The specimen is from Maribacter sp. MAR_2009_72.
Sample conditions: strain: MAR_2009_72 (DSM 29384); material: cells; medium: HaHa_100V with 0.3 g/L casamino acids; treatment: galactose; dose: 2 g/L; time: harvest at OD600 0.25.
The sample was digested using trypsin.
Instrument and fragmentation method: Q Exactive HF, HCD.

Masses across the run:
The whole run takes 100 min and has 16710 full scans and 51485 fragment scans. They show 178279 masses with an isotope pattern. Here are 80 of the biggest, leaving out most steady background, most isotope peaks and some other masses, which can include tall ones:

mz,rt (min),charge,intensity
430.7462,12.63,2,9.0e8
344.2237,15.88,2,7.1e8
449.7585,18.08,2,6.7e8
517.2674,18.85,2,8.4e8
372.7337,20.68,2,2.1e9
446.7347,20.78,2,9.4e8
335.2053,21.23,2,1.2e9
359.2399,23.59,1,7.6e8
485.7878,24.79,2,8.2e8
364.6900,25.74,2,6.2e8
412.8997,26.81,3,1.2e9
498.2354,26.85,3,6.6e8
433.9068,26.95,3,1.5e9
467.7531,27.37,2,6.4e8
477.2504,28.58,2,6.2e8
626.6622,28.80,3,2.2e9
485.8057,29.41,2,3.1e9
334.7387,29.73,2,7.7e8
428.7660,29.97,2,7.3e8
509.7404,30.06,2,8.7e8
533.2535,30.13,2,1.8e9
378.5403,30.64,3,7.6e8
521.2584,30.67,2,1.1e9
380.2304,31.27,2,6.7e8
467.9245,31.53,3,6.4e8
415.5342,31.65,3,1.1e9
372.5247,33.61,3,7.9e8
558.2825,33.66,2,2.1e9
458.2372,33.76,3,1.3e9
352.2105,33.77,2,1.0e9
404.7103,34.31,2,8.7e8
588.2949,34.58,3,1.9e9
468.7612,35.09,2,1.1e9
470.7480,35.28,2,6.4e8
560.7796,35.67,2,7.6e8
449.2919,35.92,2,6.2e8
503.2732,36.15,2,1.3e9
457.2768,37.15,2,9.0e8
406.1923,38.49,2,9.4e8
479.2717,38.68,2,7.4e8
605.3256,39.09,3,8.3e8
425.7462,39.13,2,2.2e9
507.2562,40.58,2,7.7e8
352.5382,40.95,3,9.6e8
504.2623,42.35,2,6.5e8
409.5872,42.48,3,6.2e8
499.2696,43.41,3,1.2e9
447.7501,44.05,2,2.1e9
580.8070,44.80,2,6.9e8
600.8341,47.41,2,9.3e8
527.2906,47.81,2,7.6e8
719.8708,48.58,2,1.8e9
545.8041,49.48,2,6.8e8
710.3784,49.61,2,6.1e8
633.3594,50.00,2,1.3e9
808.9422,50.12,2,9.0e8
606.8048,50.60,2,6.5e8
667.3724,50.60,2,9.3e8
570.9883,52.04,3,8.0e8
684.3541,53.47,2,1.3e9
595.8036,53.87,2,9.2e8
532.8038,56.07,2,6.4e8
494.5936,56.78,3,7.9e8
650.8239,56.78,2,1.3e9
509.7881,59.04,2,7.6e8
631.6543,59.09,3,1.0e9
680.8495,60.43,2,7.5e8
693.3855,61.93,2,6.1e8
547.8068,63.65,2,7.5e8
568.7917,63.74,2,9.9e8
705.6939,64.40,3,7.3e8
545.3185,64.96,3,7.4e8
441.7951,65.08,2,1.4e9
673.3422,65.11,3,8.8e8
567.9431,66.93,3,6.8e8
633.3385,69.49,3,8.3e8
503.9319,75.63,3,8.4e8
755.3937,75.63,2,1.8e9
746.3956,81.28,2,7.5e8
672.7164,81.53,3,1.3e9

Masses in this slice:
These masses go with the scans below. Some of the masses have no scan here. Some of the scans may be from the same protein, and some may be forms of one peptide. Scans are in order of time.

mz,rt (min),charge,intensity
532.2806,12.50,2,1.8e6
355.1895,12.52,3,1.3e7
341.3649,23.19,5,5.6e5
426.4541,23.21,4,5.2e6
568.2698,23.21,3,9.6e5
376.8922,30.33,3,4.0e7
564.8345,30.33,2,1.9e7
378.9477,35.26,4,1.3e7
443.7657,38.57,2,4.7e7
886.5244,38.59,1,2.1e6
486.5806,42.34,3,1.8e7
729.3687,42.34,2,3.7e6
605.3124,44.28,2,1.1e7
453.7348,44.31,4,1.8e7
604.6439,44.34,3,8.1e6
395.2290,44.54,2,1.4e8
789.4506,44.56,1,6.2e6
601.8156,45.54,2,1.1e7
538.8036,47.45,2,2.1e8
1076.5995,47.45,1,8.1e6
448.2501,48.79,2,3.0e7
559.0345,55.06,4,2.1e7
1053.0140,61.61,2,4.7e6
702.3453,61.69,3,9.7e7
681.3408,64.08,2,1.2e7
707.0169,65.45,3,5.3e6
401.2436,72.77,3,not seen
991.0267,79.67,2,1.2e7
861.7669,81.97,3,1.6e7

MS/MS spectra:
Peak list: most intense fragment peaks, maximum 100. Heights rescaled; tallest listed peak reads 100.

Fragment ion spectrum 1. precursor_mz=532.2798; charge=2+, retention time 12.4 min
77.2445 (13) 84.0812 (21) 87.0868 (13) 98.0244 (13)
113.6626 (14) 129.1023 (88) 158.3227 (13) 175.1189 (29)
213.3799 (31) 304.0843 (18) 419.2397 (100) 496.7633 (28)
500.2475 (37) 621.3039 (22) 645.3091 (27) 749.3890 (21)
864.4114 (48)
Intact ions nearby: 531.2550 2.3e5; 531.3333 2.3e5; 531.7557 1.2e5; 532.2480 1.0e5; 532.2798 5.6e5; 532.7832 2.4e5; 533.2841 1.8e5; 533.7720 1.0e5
Matches: {"AKDKSDPFR": "almost certain, 99%"}
Protein: a variant or close relative of Citrate synthase (V1I91_00710, A0ABU7INM9, Maribacter cobaltidurans)
Ions assigned: 175.1189 y1, 419.2397 y3, 621.3039 y5, 749.3890 y6, 864.4114 y7, 496.7633 y8^2+, 645.3091 b6, 84.0812 immonium K-NH3

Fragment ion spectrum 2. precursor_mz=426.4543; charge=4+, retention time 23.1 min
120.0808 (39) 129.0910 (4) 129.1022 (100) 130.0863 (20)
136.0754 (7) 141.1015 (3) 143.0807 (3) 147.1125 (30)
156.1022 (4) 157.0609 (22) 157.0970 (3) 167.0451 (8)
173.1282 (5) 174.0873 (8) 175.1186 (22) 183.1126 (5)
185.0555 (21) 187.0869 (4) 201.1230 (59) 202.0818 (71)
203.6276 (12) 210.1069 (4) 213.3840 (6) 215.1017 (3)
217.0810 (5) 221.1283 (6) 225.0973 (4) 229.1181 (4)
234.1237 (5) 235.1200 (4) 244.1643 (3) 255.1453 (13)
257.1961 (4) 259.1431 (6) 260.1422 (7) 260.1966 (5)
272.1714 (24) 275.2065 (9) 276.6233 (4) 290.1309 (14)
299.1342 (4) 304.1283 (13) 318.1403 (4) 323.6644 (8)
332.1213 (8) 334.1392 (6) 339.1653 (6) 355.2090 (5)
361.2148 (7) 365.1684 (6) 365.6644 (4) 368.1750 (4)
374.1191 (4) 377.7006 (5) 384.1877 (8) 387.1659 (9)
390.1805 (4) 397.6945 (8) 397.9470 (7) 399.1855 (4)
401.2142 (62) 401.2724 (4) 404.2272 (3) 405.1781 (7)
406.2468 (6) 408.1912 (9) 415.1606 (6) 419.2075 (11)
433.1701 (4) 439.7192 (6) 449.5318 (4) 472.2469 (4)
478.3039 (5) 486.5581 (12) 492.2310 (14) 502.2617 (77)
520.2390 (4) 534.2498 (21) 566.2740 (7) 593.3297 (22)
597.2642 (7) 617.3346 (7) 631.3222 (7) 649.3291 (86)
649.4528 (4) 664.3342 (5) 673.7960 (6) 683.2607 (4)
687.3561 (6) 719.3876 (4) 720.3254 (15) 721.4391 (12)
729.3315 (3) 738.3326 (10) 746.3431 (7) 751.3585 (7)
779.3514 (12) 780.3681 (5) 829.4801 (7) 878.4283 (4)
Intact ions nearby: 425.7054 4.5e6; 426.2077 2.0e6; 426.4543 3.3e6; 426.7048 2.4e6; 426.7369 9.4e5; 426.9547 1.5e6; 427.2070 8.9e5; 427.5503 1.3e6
Matches: {"DIKDESHVDEEMKK": "almost certain, 99%"}
Protein: Citrate synthase (V1I91_00710, A0ABU7INM9, Maribacter cobaltidurans)
Ions assigned: 147.1125 y1, 275.2065 y2, 406.2468 y3, 203.6276 y3^2+, 664.3342 y5, 779.3514 y6, 390.1805 y6^2+, 878.4283 y7, 439.7192 y7^2+, 339.1653 y8^3+, 368.1750 y9^3+, 673.7960 y11^2+, 449.5318 y11^3+, 492.2310 y12^3+, 397.6945 y13^4+, 229.1181 b2, 472.2469 b4, 520.2390 b9^2+, 129.1022 y1-H2O, 130.0863 y1-NH3, 257.1961 y2-H2O, 259.1431 y4-H2O^2+, 323.6644 y5-H2O^2+, 729.3315 y12-NH3^2+, 201.1230 a2, 397.9470 y13^4+ isotope

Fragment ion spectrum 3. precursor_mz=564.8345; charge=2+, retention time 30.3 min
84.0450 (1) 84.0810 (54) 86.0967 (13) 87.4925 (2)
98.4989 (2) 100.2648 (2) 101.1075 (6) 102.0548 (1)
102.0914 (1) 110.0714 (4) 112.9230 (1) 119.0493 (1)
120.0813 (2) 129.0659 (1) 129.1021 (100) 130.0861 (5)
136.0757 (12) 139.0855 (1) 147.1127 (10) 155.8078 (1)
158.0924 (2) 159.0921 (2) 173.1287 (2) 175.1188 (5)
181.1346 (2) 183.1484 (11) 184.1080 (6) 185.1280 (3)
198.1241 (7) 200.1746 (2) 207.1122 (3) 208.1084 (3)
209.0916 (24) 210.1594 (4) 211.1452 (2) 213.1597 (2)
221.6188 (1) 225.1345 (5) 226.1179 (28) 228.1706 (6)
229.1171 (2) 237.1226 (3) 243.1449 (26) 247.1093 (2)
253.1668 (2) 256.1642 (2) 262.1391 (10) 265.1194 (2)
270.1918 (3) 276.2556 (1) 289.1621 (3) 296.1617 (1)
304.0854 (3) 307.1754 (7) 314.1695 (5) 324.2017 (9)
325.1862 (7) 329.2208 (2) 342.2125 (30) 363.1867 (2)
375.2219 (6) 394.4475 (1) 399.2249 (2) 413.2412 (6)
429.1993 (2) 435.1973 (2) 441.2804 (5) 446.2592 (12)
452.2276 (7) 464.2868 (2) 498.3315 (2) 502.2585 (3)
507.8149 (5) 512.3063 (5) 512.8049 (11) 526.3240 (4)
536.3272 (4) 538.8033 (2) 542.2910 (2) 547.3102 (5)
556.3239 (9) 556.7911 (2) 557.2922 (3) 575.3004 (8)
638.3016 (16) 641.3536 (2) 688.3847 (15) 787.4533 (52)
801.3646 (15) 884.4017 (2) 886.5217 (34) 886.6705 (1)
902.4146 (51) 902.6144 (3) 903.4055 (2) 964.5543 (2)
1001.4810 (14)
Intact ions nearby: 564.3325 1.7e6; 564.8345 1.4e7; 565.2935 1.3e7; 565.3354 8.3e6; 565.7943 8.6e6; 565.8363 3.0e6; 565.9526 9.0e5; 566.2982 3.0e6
Matches: {"NKVVIEALDK": "almost certain, 99%"}
Protein: Citrate synthase (V1I91_00710, A0ABU7INM9, Maribacter cobaltidurans)
Ions assigned: 147.1127 y1, 262.1391 y2, 375.2219 y3, 446.2592 y4, 575.3004 y5, 688.3847 y6, 787.4533 y7, 886.5217 y8, 507.8149 y9^2+, 243.1449 b2, 342.2125 b3, 441.2804 b4, 129.1021 y1-H2O, 130.0861 y1-NH3, 557.2922 y5-H2O, 225.1345 b2-H2O, 226.1179 b2-NH3, 324.2017 b3-H2O, 325.1862 b3-NH3, 556.3239 prec-NH3^2+, 296.1617 int(IEA-H2O), 314.1695 int(IEA), 413.2412 int(VIEA), 429.1993 int(EALD), 84.0450 immonium E-H2O, 84.0810 immonium K-NH3, 86.0967 immonium L/I, 101.1075 immonium K, 102.0548 immonium E
Another precursor seems to contribute: KVTYWYGGR/2 at m/z 565.29, with 175.1188 y1, 228.1706 b2, 289.1621 y3, 638.3016 y5, 801.3646 y6, 902.4146 y7, 1001.4810 y8

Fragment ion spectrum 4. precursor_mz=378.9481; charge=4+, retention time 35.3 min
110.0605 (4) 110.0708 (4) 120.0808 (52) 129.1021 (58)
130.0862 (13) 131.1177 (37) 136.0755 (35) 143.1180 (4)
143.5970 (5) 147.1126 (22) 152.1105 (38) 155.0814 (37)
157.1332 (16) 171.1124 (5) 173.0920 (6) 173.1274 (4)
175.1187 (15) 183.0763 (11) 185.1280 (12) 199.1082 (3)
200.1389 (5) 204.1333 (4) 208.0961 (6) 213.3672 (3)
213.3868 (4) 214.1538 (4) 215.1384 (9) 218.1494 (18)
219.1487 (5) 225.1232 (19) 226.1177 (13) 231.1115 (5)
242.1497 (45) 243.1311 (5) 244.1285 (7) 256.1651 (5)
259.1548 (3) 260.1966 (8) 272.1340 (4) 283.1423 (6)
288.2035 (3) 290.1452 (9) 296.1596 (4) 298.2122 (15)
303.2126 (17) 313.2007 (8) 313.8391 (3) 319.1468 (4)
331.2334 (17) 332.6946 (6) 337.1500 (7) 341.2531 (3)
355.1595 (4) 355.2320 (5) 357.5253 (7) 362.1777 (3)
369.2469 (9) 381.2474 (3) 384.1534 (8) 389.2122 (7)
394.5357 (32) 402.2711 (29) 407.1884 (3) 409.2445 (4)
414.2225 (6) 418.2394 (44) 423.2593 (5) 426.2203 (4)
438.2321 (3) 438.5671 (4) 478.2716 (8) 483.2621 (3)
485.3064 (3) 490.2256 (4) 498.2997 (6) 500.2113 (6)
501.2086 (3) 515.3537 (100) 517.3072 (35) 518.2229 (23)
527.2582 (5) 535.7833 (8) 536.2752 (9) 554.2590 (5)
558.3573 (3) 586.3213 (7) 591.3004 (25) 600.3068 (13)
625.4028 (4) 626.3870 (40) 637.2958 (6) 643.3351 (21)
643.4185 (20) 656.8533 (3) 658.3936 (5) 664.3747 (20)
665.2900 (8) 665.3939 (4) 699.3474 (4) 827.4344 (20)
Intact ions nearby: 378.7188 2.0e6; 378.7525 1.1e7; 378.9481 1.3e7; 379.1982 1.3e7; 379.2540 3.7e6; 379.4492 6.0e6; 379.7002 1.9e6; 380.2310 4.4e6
Matches: {"EALEDKYFVDRK": "almost certain, 99%"}
Protein: Citrate synthase (V1I91_00710, A0ABU7INM9, Maribacter cobaltidurans)
Ions assigned: 147.1126 y1, 303.2126 y2, 152.1105 y2^2+, 418.2394 y3, 517.3072 y4, 259.1548 y4^2+, 664.3747 y5, 332.6946 y5^2+, 827.4344 y6, 414.2225 y6^2+, 478.2716 y7^2+, 535.7833 y8^2+, 357.5253 y8^3+, 600.3068 y9^2+, 656.8533 y10^2+, 438.2321 y10^3+, 129.1021 y1-H2O, 130.0862 y1-NH3, 143.5970 y2-NH3^2+, 591.3004 y9-H2O^2+, 183.0763 b2-H2O, 296.1596 b3-H2O, 490.2256 b8-NH3^2+, 173.0920 a2, 407.1884 int(DKY), 554.2590 int(DKYF), 120.0808 immonium F, 136.0755 immonium Y, 438.5671 y10^3+ isotope
Another precursor seems to contribute: LQIALAK/2 at m/z 378.75, with 218.1494 y2, 242.1497 b2, 331.2334 y3, 355.2320 b3, 402.2711 y4, 515.3537 y5

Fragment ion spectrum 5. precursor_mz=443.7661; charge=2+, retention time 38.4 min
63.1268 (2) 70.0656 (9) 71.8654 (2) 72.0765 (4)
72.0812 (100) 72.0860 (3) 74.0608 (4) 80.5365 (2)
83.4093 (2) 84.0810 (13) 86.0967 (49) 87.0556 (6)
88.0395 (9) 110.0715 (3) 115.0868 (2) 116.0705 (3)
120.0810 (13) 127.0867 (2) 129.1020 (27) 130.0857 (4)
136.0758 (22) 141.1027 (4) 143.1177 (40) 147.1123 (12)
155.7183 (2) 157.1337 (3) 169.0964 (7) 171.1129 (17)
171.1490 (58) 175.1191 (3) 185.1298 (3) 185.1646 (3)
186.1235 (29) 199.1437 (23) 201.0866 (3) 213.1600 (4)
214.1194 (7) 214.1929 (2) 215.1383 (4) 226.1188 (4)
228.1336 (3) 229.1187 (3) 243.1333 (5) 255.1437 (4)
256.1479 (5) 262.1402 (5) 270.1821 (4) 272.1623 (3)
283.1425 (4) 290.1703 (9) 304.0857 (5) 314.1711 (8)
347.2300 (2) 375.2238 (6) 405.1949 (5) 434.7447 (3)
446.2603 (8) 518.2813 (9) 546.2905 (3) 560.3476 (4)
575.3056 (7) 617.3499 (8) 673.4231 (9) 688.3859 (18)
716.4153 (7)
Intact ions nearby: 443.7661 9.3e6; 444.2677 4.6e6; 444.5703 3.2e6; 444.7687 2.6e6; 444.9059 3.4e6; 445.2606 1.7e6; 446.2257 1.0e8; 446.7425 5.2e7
Relative to scan 3, this peptide measures about 242.14 Da lighter. Shared peaks include that scan's y1, y2, y3, y4, y5 and y6. Moved by the same mass: scan 3's b4 to 199.1437 (b2 here).
Matches: {"VVIEALDK": "almost certain, 99%"}
Protein: Citrate synthase (V1I91_00710, A0ABU7INM9, Maribacter cobaltidurans)
Ions assigned: 147.1123 y1, 262.1402 y2, 375.2238 y3, 446.2603 y4, 575.3056 y5, 688.3859 y6, 199.1437 b2, 129.1020 y1-H2O, 130.0857 y1-NH3, 171.1490 a2, 157.1337 int(AL-CO), 185.1298 int(AL), 185.1646 int(VI-CO), 201.0866 int(EA), 213.1600 int(VI), 215.1383 int(IE-CO), 229.1187 int(LD), 243.1333 int(IE), 314.1711 int(IEA), 72.0812 immonium V, 84.0810 immonium K-NH3, 86.0967 immonium L/I, 88.0395 immonium D

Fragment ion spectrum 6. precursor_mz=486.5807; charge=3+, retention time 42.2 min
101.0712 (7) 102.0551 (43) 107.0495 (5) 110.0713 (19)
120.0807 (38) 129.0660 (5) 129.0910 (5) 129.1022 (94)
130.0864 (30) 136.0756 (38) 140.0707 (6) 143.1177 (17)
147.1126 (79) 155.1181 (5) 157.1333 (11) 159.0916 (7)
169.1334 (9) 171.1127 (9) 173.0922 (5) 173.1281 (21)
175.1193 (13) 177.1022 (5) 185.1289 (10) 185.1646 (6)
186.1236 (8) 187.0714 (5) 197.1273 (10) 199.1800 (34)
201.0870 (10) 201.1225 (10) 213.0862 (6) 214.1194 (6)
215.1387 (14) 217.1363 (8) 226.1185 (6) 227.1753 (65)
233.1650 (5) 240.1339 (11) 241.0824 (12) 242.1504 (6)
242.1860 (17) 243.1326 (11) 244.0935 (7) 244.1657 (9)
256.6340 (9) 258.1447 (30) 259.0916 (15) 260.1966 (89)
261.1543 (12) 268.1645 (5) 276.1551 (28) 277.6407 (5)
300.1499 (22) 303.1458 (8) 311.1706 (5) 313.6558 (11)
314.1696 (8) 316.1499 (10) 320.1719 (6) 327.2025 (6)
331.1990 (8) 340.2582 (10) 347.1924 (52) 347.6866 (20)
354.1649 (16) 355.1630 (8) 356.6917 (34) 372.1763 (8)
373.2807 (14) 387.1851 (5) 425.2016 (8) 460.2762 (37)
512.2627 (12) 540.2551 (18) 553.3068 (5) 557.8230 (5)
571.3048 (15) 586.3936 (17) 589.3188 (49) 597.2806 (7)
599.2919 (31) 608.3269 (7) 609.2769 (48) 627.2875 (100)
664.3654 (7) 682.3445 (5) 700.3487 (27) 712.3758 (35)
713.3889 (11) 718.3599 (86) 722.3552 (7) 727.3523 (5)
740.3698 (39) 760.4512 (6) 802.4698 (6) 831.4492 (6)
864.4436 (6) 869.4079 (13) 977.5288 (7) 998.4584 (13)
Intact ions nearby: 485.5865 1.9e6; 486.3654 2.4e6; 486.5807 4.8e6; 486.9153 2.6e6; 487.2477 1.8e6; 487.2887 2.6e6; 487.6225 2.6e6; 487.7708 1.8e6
Matches: {"YRGYSIEELAEK": "almost certain, 99%"}
Protein: Citrate synthase (V1I91_00710, A0ABU7INM9, Maribacter cobaltidurans)
Ions assigned: 147.1126 y1, 276.1551 y2, 347.1924 y3, 460.2762 y4, 589.3188 y5, 718.3599 y6, 831.4492 y7, 320.1719 b2, 540.2551 b4, 627.2875 b5, 740.3698 b6, 869.4079 b7, 998.4584 b8, 129.1022 y1-H2O, 130.0864 y1-NH3, 258.1447 y2-H2O, 571.3048 y5-H2O, 700.3487 y6-H2O, 303.1458 b2-NH3, 609.2769 b5-H2O, 722.3552 b6-H2O, 512.2627 a4, 599.2919 a5, 712.3758 a6, 314.1696 int(ELA), 354.1649 int(IEE-H2O), 372.1763 int(IEE), 102.0551 immonium E, 136.0756 immonium Y

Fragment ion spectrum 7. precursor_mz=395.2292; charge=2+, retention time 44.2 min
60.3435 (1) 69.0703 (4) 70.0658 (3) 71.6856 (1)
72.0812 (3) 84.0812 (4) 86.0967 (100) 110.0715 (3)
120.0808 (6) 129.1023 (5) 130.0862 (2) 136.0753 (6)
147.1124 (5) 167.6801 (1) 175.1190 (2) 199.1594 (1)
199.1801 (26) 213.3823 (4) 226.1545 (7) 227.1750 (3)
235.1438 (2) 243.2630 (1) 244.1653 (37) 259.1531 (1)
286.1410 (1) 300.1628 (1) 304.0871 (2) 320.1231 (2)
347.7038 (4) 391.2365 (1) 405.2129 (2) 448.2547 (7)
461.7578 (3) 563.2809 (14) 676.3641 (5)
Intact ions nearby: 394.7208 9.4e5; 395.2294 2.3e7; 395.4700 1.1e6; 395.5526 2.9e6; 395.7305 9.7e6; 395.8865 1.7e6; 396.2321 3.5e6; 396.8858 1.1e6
Matches: {"ILDGFPK": "almost certain, 99%"}
Protein: Citrate synthase (V1I91_00710, A0ABU7INM9, Maribacter cobaltidurans)
Ions assigned: 147.1124 y1, 244.1653 y2, 391.2365 y3, 448.2547 y4, 563.2809 y5, 676.3641 y6, 227.1750 b2, 129.1023 y1-H2O, 130.0862 y1-NH3, 226.1545 y2-H2O, 199.1801 a2, 286.1410 int(LDG), 320.1231 int(DGF), 70.0658 immonium P, 84.0812 immonium K-NH3, 86.0967 immonium L/I, 120.0808 immonium F

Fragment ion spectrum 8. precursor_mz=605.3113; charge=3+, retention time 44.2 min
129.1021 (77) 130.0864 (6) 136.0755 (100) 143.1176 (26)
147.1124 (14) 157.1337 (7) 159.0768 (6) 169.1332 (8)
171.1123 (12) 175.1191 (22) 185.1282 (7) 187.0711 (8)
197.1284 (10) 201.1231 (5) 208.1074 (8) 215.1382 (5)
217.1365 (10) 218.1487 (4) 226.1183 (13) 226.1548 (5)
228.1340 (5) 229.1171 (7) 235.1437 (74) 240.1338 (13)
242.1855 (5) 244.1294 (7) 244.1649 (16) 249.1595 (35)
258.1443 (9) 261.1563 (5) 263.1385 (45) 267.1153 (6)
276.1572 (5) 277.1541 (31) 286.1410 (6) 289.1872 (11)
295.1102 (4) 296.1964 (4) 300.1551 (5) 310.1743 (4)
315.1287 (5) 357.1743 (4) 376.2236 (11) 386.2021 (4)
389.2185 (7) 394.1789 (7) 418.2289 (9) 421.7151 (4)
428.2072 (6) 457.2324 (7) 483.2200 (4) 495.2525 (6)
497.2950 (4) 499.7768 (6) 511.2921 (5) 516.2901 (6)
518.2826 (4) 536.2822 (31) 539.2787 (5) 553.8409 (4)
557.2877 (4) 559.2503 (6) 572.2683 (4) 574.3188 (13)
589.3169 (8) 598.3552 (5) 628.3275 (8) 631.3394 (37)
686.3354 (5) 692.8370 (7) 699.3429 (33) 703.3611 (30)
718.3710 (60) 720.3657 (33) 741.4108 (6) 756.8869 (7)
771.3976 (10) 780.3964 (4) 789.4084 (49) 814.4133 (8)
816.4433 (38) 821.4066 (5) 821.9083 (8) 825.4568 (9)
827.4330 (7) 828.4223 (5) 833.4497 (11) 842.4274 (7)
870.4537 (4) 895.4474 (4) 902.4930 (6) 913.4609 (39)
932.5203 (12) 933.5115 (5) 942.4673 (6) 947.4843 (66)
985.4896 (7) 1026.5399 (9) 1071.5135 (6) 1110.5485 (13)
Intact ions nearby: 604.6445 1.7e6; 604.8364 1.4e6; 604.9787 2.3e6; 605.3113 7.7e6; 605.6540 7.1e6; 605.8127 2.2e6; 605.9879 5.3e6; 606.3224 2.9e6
Matches: {"GLEKEALEDKYFVDR picked at isotope +2": "almost certain, 99%"}
Protein: Citrate synthase (V1I91_00710, A0ABU7INM9, Maribacter cobaltidurans)
Ions assigned: 175.1191 y1, 389.2185 y3, 536.2822 y4, 699.3429 y5, 827.4330 y6, 942.4673 y7, 1071.5135 y8, 692.8370 y11^2+, 756.8869 y12^2+, 821.4066 y13^2+, 171.1123 b2, 300.1551 b3, 557.2877 b5, 628.3275 b6, 741.4108 b7, 870.4537 b8, 985.4896 b9, 539.2787 b5-H2O, 703.3611 b12-H2O^2+, 143.1176 a2, 136.0755 immonium Y, 821.9083 y13^2+ isotope

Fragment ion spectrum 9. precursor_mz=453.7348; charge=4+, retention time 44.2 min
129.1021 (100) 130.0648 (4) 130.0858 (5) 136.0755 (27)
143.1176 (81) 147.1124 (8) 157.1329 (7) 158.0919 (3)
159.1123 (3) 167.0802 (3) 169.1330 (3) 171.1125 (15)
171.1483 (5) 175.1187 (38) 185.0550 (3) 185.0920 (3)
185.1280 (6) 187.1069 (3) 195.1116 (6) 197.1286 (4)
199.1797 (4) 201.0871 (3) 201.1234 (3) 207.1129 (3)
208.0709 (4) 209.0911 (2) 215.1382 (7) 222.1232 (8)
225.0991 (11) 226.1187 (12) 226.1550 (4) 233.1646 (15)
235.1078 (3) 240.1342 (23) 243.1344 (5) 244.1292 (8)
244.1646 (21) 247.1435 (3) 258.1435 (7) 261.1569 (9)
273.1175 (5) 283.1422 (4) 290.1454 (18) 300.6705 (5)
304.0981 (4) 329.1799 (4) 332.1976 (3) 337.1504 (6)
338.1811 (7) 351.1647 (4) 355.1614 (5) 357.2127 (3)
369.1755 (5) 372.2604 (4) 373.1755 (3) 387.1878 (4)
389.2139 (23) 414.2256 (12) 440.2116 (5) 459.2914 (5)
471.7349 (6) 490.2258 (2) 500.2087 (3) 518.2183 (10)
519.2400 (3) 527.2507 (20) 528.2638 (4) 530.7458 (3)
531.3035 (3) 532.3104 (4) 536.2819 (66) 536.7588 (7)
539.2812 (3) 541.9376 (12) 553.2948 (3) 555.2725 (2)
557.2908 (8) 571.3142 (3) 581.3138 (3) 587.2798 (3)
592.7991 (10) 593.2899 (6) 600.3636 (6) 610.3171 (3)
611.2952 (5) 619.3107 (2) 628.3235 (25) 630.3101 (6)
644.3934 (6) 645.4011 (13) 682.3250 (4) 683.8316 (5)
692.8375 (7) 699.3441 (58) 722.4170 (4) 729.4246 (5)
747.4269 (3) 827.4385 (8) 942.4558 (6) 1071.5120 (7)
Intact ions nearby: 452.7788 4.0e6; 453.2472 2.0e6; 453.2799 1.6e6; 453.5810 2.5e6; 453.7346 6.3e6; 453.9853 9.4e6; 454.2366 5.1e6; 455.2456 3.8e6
Matches: {"GLEKEALEDKYFVDR": "almost certain, 99%"}
Protein: Citrate synthase (V1I91_00710, A0ABU7INM9, Maribacter cobaltidurans)
Ions assigned: 175.1187 y1, 290.1454 y2, 389.2139 y3, 195.1116 y3^2+, 536.2819 y4, 699.3441 y5, 827.4385 y6, 414.2256 y6^2+, 471.7349 y7^2+, 1071.5120 y8, 592.7991 y9^2+, 692.8375 y11^2+, 171.1125 b2, 557.2908 b5, 628.3235 b6, 158.0919 y1-NH3, 273.1175 y2-NH3, 682.3250 y5-NH3, 527.2507 y8-H2O^2+, 619.3107 y10-H2O^2+, 683.8316 y11-H2O^2+, 539.2812 b5-H2O, 610.3171 b6-H2O, 630.3101 b11-NH3^2+, 143.1176 a2, 157.1329 int(AL-CO), 185.1280 int(AL), 201.0871 int(EA), 215.1382 int(LE-CO), 240.1342 int(EK-H2O), 243.1344 int(LE), 244.1292 int(DK), 247.1435 int(FV), 258.1435 int(EK), 329.1799 int(KEA), 369.1755 int(EKE-H2O), 387.1878 int(EKE), 136.0755 immonium Y

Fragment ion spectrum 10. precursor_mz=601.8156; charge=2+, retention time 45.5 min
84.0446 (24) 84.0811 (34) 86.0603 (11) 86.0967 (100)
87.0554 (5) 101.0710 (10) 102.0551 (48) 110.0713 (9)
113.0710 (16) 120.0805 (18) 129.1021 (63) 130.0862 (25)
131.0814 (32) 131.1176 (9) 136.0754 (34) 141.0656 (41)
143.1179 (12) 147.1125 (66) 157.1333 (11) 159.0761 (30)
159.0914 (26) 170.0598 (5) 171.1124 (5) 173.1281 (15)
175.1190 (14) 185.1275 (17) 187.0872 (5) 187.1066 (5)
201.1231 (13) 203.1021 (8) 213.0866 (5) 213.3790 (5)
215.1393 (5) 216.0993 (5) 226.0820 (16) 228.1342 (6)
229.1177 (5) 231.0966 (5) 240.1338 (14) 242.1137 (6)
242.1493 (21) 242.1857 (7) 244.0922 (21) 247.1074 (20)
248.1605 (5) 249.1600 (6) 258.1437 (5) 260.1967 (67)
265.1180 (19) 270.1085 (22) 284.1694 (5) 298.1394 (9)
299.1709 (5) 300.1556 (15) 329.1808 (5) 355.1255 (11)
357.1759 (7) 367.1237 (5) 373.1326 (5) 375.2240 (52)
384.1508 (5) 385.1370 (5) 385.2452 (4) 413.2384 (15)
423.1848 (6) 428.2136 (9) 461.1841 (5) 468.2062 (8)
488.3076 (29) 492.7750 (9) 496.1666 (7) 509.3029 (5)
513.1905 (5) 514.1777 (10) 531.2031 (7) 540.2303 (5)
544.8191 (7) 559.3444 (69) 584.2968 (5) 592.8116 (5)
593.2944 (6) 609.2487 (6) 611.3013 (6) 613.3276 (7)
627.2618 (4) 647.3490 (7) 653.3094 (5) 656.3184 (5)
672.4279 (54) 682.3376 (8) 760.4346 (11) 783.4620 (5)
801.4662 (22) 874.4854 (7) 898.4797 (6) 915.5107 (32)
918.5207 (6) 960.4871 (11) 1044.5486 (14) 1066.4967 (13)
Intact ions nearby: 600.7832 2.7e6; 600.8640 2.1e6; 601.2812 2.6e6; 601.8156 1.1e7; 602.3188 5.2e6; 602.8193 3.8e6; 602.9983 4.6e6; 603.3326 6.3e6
Matches: {"GTENELAIDIK": "almost certain, 99%"}
Protein: Citrate synthase (V1I91_00710, A0ABU7INM9, Maribacter cobaltidurans)
Ions assigned: 147.1125 y1, 260.1967 y2, 375.2240 y3, 488.3076 y4, 559.3444 y5, 672.4279 y6, 801.4662 y7, 915.5107 y8, 1044.5486 y9, 159.0761 b2, 531.2031 b5, 129.1021 y1-H2O, 130.0862 y1-NH3, 242.1857 y2-H2O, 783.4620 y7-H2O, 898.4797 y8-NH3, 141.0656 b2-H2O, 270.1085 b3-H2O, 384.1508 b4-H2O, 385.1370 b4-NH3, 513.1905 b5-H2O, 514.1777 b5-NH3, 627.2618 b6-NH3, 131.0814 a2, 592.8116 prec-H2O^2+, 157.1333 int(LA-CO), 185.1275 int(LA), 201.1231 int(ID-CO), 203.1021 int(TE-CO), 213.0866 int(TE-H2O), 216.0993 int(EN-CO), 226.0820 int(EN-H2O), 229.1177 int(ID), 231.0966 int(TE), 244.0922 int(EN), 300.1556 int(AID), 355.1255 int(ENE-H2O), 357.1759 int(NEL), 373.1326 int(ENE), 413.2384 int(LAID), 428.2136 int(NELA), 84.0446 immonium E-H2O, 84.0811 immonium K-NH3, 86.0967 immonium L/I, 87.0554 immonium N, 102.0551 immonium E

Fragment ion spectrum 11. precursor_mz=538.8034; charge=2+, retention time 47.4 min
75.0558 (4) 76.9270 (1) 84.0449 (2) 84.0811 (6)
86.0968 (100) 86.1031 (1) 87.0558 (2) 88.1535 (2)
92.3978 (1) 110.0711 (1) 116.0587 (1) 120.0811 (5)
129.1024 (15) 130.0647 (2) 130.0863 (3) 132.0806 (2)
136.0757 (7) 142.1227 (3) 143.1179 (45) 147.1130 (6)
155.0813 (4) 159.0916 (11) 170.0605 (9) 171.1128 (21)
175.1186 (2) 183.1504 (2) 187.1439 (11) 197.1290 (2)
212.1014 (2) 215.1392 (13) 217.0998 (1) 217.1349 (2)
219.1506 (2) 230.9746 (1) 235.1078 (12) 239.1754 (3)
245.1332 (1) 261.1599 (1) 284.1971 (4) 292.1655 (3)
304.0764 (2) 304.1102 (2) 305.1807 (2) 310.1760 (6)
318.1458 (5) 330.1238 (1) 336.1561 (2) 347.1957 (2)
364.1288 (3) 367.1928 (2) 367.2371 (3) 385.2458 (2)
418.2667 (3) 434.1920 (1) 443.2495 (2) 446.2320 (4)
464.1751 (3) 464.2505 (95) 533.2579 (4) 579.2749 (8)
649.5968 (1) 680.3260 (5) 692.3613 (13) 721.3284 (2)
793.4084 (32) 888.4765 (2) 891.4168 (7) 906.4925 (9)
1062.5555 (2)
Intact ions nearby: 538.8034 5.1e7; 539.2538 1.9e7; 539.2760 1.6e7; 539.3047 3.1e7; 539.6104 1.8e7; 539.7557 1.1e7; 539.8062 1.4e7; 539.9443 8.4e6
Matches: {"GIITIDPGYK": "almost certain, 99%"}
Protein: Citrate synthase (V1I91_00710, A0ABU7INM9, Maribacter cobaltidurans)
Ions assigned: 147.1130 y1, 310.1760 y2, 464.2505 y4, 579.2749 y5, 692.3613 y6, 793.4084 y7, 906.4925 y8, 171.1128 b2, 284.1971 b3, 385.2458 b4, 129.1024 y1-H2O, 130.0863 y1-NH3, 292.1655 y2-H2O, 888.4765 y8-H2O, 367.2371 b4-H2O, 143.1179 a2, 155.0813 int(PG), 187.1439 int(IT-CO), 197.1290 int(IT-H2O), 215.1392 int(IT), 318.1458 int(PGY), 443.2495 int(ITID), 84.0811 immonium K-NH3, 86.0968 immonium L/I, 136.0757 immonium Y

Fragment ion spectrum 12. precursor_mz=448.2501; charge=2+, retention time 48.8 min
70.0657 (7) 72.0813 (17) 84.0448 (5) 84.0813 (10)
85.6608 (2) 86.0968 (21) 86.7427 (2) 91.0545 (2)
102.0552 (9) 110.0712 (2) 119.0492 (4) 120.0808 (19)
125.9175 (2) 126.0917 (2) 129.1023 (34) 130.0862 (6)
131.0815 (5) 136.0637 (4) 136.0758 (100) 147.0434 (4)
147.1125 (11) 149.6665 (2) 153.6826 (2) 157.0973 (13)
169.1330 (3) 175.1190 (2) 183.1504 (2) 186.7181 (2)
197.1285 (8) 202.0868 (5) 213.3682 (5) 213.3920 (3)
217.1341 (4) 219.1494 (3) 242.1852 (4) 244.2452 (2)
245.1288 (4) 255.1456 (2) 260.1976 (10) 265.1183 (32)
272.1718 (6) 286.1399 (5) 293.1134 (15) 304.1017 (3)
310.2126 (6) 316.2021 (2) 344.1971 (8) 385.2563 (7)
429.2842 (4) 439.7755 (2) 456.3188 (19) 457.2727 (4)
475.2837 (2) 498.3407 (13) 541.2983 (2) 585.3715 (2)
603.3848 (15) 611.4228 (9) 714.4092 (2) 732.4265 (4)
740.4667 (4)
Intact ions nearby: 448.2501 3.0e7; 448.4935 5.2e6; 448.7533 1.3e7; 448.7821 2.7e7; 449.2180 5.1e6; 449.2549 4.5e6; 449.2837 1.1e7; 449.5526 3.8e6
Matches: {"YEFPVIK": "almost certain, 98%"}
Protein: a variant or close relative of Citrate synthase (V1I91_00710, A0ABU7INM9, Maribacter cobaltidurans)
Ions assigned: 147.1125 y1, 260.1976 y2, 456.3188 y4, 603.3848 y5, 732.4265 y6, 293.1134 b2, 129.1023 y1-H2O, 130.0862 y1-NH3, 242.1852 y2-H2O, 714.4092 y6-H2O, 265.1183 a2, 169.1330 int(PV-CO), 197.1285 int(PV), 217.1341 int(FP-CO), 245.1288 int(FP), 310.2126 int(PVI), 344.1971 int(FPV), 70.0657 immonium P, 72.0813 immonium V, 84.0448 immonium E-H2O, 84.0813 immonium K-NH3, 86.0968 immonium L/I, 102.0552 immonium E, 120.0808 immonium F, 136.0758 immonium Y
Another precursor seems to contribute: GVEIILPR/2 at m/z 448.78, with 157.0973 b2, 175.1190 y1, 272.1718 y2, 286.1399 b3, 385.2563 y3, 498.3407 y4, 611.4228 y5, 740.4667 y6

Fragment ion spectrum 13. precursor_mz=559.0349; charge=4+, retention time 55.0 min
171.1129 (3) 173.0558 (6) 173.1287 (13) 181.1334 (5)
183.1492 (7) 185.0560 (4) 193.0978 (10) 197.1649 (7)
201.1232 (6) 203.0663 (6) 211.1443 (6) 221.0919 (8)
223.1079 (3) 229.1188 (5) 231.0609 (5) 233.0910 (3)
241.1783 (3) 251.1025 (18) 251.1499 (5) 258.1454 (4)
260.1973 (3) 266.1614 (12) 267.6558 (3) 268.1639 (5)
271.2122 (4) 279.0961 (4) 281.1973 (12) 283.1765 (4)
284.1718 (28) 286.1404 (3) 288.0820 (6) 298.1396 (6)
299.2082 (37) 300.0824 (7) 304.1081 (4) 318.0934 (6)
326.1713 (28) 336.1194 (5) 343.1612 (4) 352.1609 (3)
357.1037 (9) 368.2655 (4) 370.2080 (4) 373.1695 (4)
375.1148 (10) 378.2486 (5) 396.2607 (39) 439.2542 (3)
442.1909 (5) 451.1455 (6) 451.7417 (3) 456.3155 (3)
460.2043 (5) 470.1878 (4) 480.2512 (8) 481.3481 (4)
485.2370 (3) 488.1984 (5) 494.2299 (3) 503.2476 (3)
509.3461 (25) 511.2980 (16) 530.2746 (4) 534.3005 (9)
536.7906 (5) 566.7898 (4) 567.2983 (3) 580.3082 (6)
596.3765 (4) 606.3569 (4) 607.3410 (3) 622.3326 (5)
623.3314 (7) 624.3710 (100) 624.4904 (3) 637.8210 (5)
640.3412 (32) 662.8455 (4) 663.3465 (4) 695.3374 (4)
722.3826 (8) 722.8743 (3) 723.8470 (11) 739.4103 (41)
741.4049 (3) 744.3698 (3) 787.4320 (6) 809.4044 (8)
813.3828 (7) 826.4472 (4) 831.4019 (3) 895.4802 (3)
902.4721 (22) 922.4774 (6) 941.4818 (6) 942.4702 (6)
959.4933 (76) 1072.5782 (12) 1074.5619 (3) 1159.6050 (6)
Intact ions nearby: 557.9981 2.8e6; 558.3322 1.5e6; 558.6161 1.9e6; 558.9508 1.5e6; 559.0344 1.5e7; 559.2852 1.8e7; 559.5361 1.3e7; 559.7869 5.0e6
Matches: {"KGLPLDYGDDSLGYVENIHK": "almost certain, 99%"}
Protein: a variant or close relative of Citrate synthase (V1I91_00710, A0ABU7INM9, Maribacter cobaltidurans)
Ions assigned: 284.1718 y2, 511.2980 y4, 640.3412 y5, 739.4103 y6, 370.2080 y6^2+, 902.4721 y7, 451.7417 y7^2+, 1072.5782 y9, 536.7906 y9^2+, 1159.6050 y10, 580.3082 y10^2+, 695.3374 y12^2+, 723.8470 y13^2+, 299.2082 b3, 396.2607 b4, 509.3461 b5, 624.3710 b6, 787.4320 b7, 959.4933 b9, 637.8210 b12^2+, 266.1614 y2-H2O, 622.3326 y5-H2O, 722.3826 y6-NH3, 281.1973 b3-H2O, 378.2486 b4-H2O, 606.3569 b6-H2O, 607.3410 b6-NH3, 826.4472 b8-H2O, 941.4818 b9-H2O, 271.2122 a3, 368.2655 a4, 481.3481 a5, 596.3765 a6, 171.1129 int(GL), 173.0558 int(GD), 173.1287 int(SL-CO), 183.1492 int(LP-CO), 185.0560 int(DS-H2O), 193.0978 int(YG-CO), 201.1232 int(SL), 203.0663 int(DS), 211.1443 int(LP), 221.0919 int(YG), 229.1188 int(LD), 231.0609 int(DD), 251.1025 int(DY-CO), 251.1499 int(IH), 258.1454 int(SLG), 268.1639 int(GLP), 279.0961 int(DY), 288.0820 int(GDD), 300.0824 int(DDS-H2O), 318.0934 int(DDS), 326.1713 int(PLD), 336.1194 int(DYG), 343.1612 int(VEN), 373.1695 int(DSLG), 375.1148 int(GDDS), 439.2542 int(LPLD), 451.1455 int(DYGD)

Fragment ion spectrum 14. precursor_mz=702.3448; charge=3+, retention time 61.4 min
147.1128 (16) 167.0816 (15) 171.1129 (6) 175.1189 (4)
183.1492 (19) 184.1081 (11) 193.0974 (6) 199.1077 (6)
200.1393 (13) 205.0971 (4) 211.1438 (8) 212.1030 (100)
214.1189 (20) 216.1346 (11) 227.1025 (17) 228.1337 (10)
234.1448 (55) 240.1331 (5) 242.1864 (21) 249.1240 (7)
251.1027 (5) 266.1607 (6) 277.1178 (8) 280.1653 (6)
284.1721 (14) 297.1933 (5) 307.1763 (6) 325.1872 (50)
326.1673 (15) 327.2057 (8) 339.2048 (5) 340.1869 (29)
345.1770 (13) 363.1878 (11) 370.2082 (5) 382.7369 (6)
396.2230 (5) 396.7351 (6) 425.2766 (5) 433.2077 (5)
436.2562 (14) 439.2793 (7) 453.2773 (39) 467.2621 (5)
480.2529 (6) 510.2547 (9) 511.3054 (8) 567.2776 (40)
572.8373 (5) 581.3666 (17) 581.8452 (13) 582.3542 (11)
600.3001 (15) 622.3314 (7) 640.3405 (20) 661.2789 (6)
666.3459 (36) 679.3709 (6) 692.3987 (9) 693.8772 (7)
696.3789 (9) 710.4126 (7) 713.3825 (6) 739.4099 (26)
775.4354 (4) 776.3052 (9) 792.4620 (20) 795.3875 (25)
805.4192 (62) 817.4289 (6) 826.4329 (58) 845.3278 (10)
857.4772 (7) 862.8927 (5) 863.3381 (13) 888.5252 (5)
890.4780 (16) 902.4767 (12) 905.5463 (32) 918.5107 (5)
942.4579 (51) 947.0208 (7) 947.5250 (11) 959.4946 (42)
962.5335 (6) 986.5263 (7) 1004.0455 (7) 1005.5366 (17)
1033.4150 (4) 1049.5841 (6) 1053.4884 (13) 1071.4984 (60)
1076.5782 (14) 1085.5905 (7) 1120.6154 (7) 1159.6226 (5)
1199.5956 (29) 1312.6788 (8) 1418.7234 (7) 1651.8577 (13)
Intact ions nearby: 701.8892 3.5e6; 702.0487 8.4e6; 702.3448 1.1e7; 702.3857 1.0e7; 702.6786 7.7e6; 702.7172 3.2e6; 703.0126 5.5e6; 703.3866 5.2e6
Compared with scan 13, this peptide measures about 128.10 Da lighter. Shared peaks include that scan's y2, y5, y6, y6^2+, y7 and y10. Moved by the same mass: that scan's b3 to 171.1129 (b2 here).
Matches: {"GLPLDYGDDSLGYVENIHK": "highly likely, 90%"}
Protein: a variant or close relative of Citrate synthase (V1I91_00710, A0ABU7INM9, Maribacter cobaltidurans)
Ions assigned: 147.1128 y1, 284.1721 y2, 640.3405 y5, 739.4099 y6, 370.2082 y6^2+, 902.4767 y7, 959.4946 y8, 480.2529 y8^2+, 1159.6226 y10, 862.8927 y15^2+, 171.1129 b2, 266.1607 y2-H2O, 622.3314 y5-H2O

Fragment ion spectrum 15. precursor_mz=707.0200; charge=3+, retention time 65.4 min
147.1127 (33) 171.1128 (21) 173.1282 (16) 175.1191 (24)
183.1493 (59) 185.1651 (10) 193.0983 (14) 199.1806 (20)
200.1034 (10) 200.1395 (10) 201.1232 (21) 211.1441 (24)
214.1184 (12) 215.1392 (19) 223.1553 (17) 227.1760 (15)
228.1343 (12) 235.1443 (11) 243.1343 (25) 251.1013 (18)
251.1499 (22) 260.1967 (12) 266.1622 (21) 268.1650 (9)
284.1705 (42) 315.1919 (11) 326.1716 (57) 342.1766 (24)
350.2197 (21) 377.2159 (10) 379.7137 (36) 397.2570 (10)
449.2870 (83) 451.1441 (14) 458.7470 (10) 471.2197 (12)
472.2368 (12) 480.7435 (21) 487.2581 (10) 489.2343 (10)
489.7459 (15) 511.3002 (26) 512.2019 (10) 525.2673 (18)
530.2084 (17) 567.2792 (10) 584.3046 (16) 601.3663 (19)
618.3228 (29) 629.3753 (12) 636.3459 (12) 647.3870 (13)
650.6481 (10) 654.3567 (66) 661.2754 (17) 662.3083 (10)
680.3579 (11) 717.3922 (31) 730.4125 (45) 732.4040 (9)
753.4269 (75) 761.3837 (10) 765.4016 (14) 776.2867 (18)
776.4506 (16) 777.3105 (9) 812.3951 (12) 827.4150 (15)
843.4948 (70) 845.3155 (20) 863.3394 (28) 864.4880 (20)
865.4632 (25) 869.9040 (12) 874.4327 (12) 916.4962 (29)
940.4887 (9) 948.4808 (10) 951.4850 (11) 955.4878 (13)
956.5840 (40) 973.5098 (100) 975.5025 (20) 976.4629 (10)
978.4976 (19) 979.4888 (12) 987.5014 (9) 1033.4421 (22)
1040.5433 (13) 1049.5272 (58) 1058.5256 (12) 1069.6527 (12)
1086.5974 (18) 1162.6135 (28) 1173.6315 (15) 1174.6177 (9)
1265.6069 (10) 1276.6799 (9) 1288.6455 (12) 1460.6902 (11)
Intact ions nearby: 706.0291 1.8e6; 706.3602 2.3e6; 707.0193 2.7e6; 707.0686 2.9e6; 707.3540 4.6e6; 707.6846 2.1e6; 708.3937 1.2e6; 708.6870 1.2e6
Matches: {"GLPLDYGDDTLGYVENIHK": "highly likely, 90%"}
Protein: Citrate synthase (V1I91_00710, A0ABU7INM9, Maribacter cobaltidurans)
Ions assigned: 147.1127 y1, 284.1705 y2, 397.2570 y3, 511.3002 y4, 1173.6315 y10, 1288.6455 y11, 1460.6902 y13, 812.3951 y14^2+, 869.9040 y15^2+, 171.1128 b2, 268.1650 b3, 266.1622 y2-H2O

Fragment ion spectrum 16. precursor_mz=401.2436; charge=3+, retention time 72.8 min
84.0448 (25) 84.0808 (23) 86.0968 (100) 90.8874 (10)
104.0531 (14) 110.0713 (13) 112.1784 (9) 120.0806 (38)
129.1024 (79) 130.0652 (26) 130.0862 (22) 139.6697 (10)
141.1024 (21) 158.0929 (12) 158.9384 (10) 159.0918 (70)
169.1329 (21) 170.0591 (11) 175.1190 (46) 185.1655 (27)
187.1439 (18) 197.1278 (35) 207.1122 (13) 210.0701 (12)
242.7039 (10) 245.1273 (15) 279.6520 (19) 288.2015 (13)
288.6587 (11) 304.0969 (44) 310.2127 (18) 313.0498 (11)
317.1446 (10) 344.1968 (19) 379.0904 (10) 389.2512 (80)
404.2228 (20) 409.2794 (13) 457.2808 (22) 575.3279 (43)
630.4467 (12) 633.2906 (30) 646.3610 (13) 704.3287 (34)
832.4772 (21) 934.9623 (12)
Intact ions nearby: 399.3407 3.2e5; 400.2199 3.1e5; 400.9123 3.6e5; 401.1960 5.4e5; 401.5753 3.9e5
Matches: {"FPVLVAWTLR": "highly likely, 90%"}
Protein: Citrate synthase (V1I91_00710, A0ABU7INM9, Maribacter cobaltidurans)
Ions assigned: 175.1190 y1, 288.2015 y2, 389.2512 y3, 575.3279 y4, 646.3610 y5, 245.1273 b2, 344.1968 b3, 457.2808 b4, 158.0929 y1-NH3, 279.6520 y4-NH3^2+, 169.1329 int(PV-CO), 197.1278 int(PV), 310.2127 int(PVL), 409.2794 int(PVLV), 86.0968 immonium L/I, 120.0806 immonium F, 159.0918 immonium W

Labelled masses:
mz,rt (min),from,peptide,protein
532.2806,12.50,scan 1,AKDKSDPFR,a variant or close relative of Citrate synthase (A0ABU7INM9)
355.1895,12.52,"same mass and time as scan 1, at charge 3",AKDKSDPFR,a variant or close relative of Citrate synthase (A0ABU7INM9)
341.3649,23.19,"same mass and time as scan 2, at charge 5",DIKDESHVDEEMKK,Citrate synthase (A0ABU7INM9)
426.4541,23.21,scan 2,DIKDESHVDEEMKK,Citrate synthase (A0ABU7INM9)
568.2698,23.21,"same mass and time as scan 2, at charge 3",DIKDESHVDEEMKK,Citrate synthase (A0ABU7INM9)
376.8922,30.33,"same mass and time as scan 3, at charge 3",NKVVIEALDK,Citrate synthase (A0ABU7INM9)
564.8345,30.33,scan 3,NKVVIEALDK,Citrate synthase (A0ABU7INM9)
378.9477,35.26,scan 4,EALEDKYFVDRK,Citrate synthase (A0ABU7INM9)
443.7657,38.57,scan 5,VVIEALDK,Citrate synthase (A0ABU7INM9)
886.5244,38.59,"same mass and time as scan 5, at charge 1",VVIEALDK,Citrate synthase (A0ABU7INM9)
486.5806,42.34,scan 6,YRGYSIEELAEK,Citrate synthase (A0ABU7INM9)
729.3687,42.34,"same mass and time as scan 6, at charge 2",YRGYSIEELAEK,Citrate synthase (A0ABU7INM9)
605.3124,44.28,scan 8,GLEKEALEDKYFVDR picked at isotope +2,Citrate synthase (A0ABU7INM9)
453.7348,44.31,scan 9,GLEKEALEDKYFVDR,Citrate synthase (A0ABU7INM9)
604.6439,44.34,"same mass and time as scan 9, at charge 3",GLEKEALEDKYFVDR,Citrate synthase (A0ABU7INM9)
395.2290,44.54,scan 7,ILDGFPK,Citrate synthase (A0ABU7INM9)
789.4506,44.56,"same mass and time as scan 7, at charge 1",ILDGFPK,Citrate synthase (A0ABU7INM9)
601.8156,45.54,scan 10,GTENELAIDIK,Citrate synthase (A0ABU7INM9)
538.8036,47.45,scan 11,GIITIDPGYK,Citrate synthase (A0ABU7INM9)
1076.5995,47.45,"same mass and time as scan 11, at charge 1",GIITIDPGYK,Citrate synthase (A0ABU7INM9)
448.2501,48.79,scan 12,YEFPVIK,a variant or close relative of Citrate synthase (A0ABU7INM9)
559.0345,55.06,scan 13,KGLPLDYGDDSLGYVENIHK,a variant or close relative of Citrate synthase (A0ABU7INM9)
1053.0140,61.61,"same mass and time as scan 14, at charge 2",GLPLDYGDDSLGYVENIHK,a variant or close relative of Citrate synthase (A0ABU7INM9)
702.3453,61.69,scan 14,GLPLDYGDDSLGYVENIHK,a variant or close relative of Citrate synthase (A0ABU7INM9)
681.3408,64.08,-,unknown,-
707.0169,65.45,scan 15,GLPLDYGDDTLGYVENIHK,Citrate synthase (A0ABU7INM9)
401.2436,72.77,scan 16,FPVLVAWTLR,Citrate synthase (A0ABU7INM9)
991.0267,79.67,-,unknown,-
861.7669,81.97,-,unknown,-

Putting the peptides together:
- Scans 1, 2, 3, 4, 5, 6, 7, 8, 9, 10, 11, 12, 13, 14, 15 and 16: 15 peptides of Citrate synthase (V1I91_00710, A0ABU7INM9, Maribacter cobaltidurans) or of its close relatives.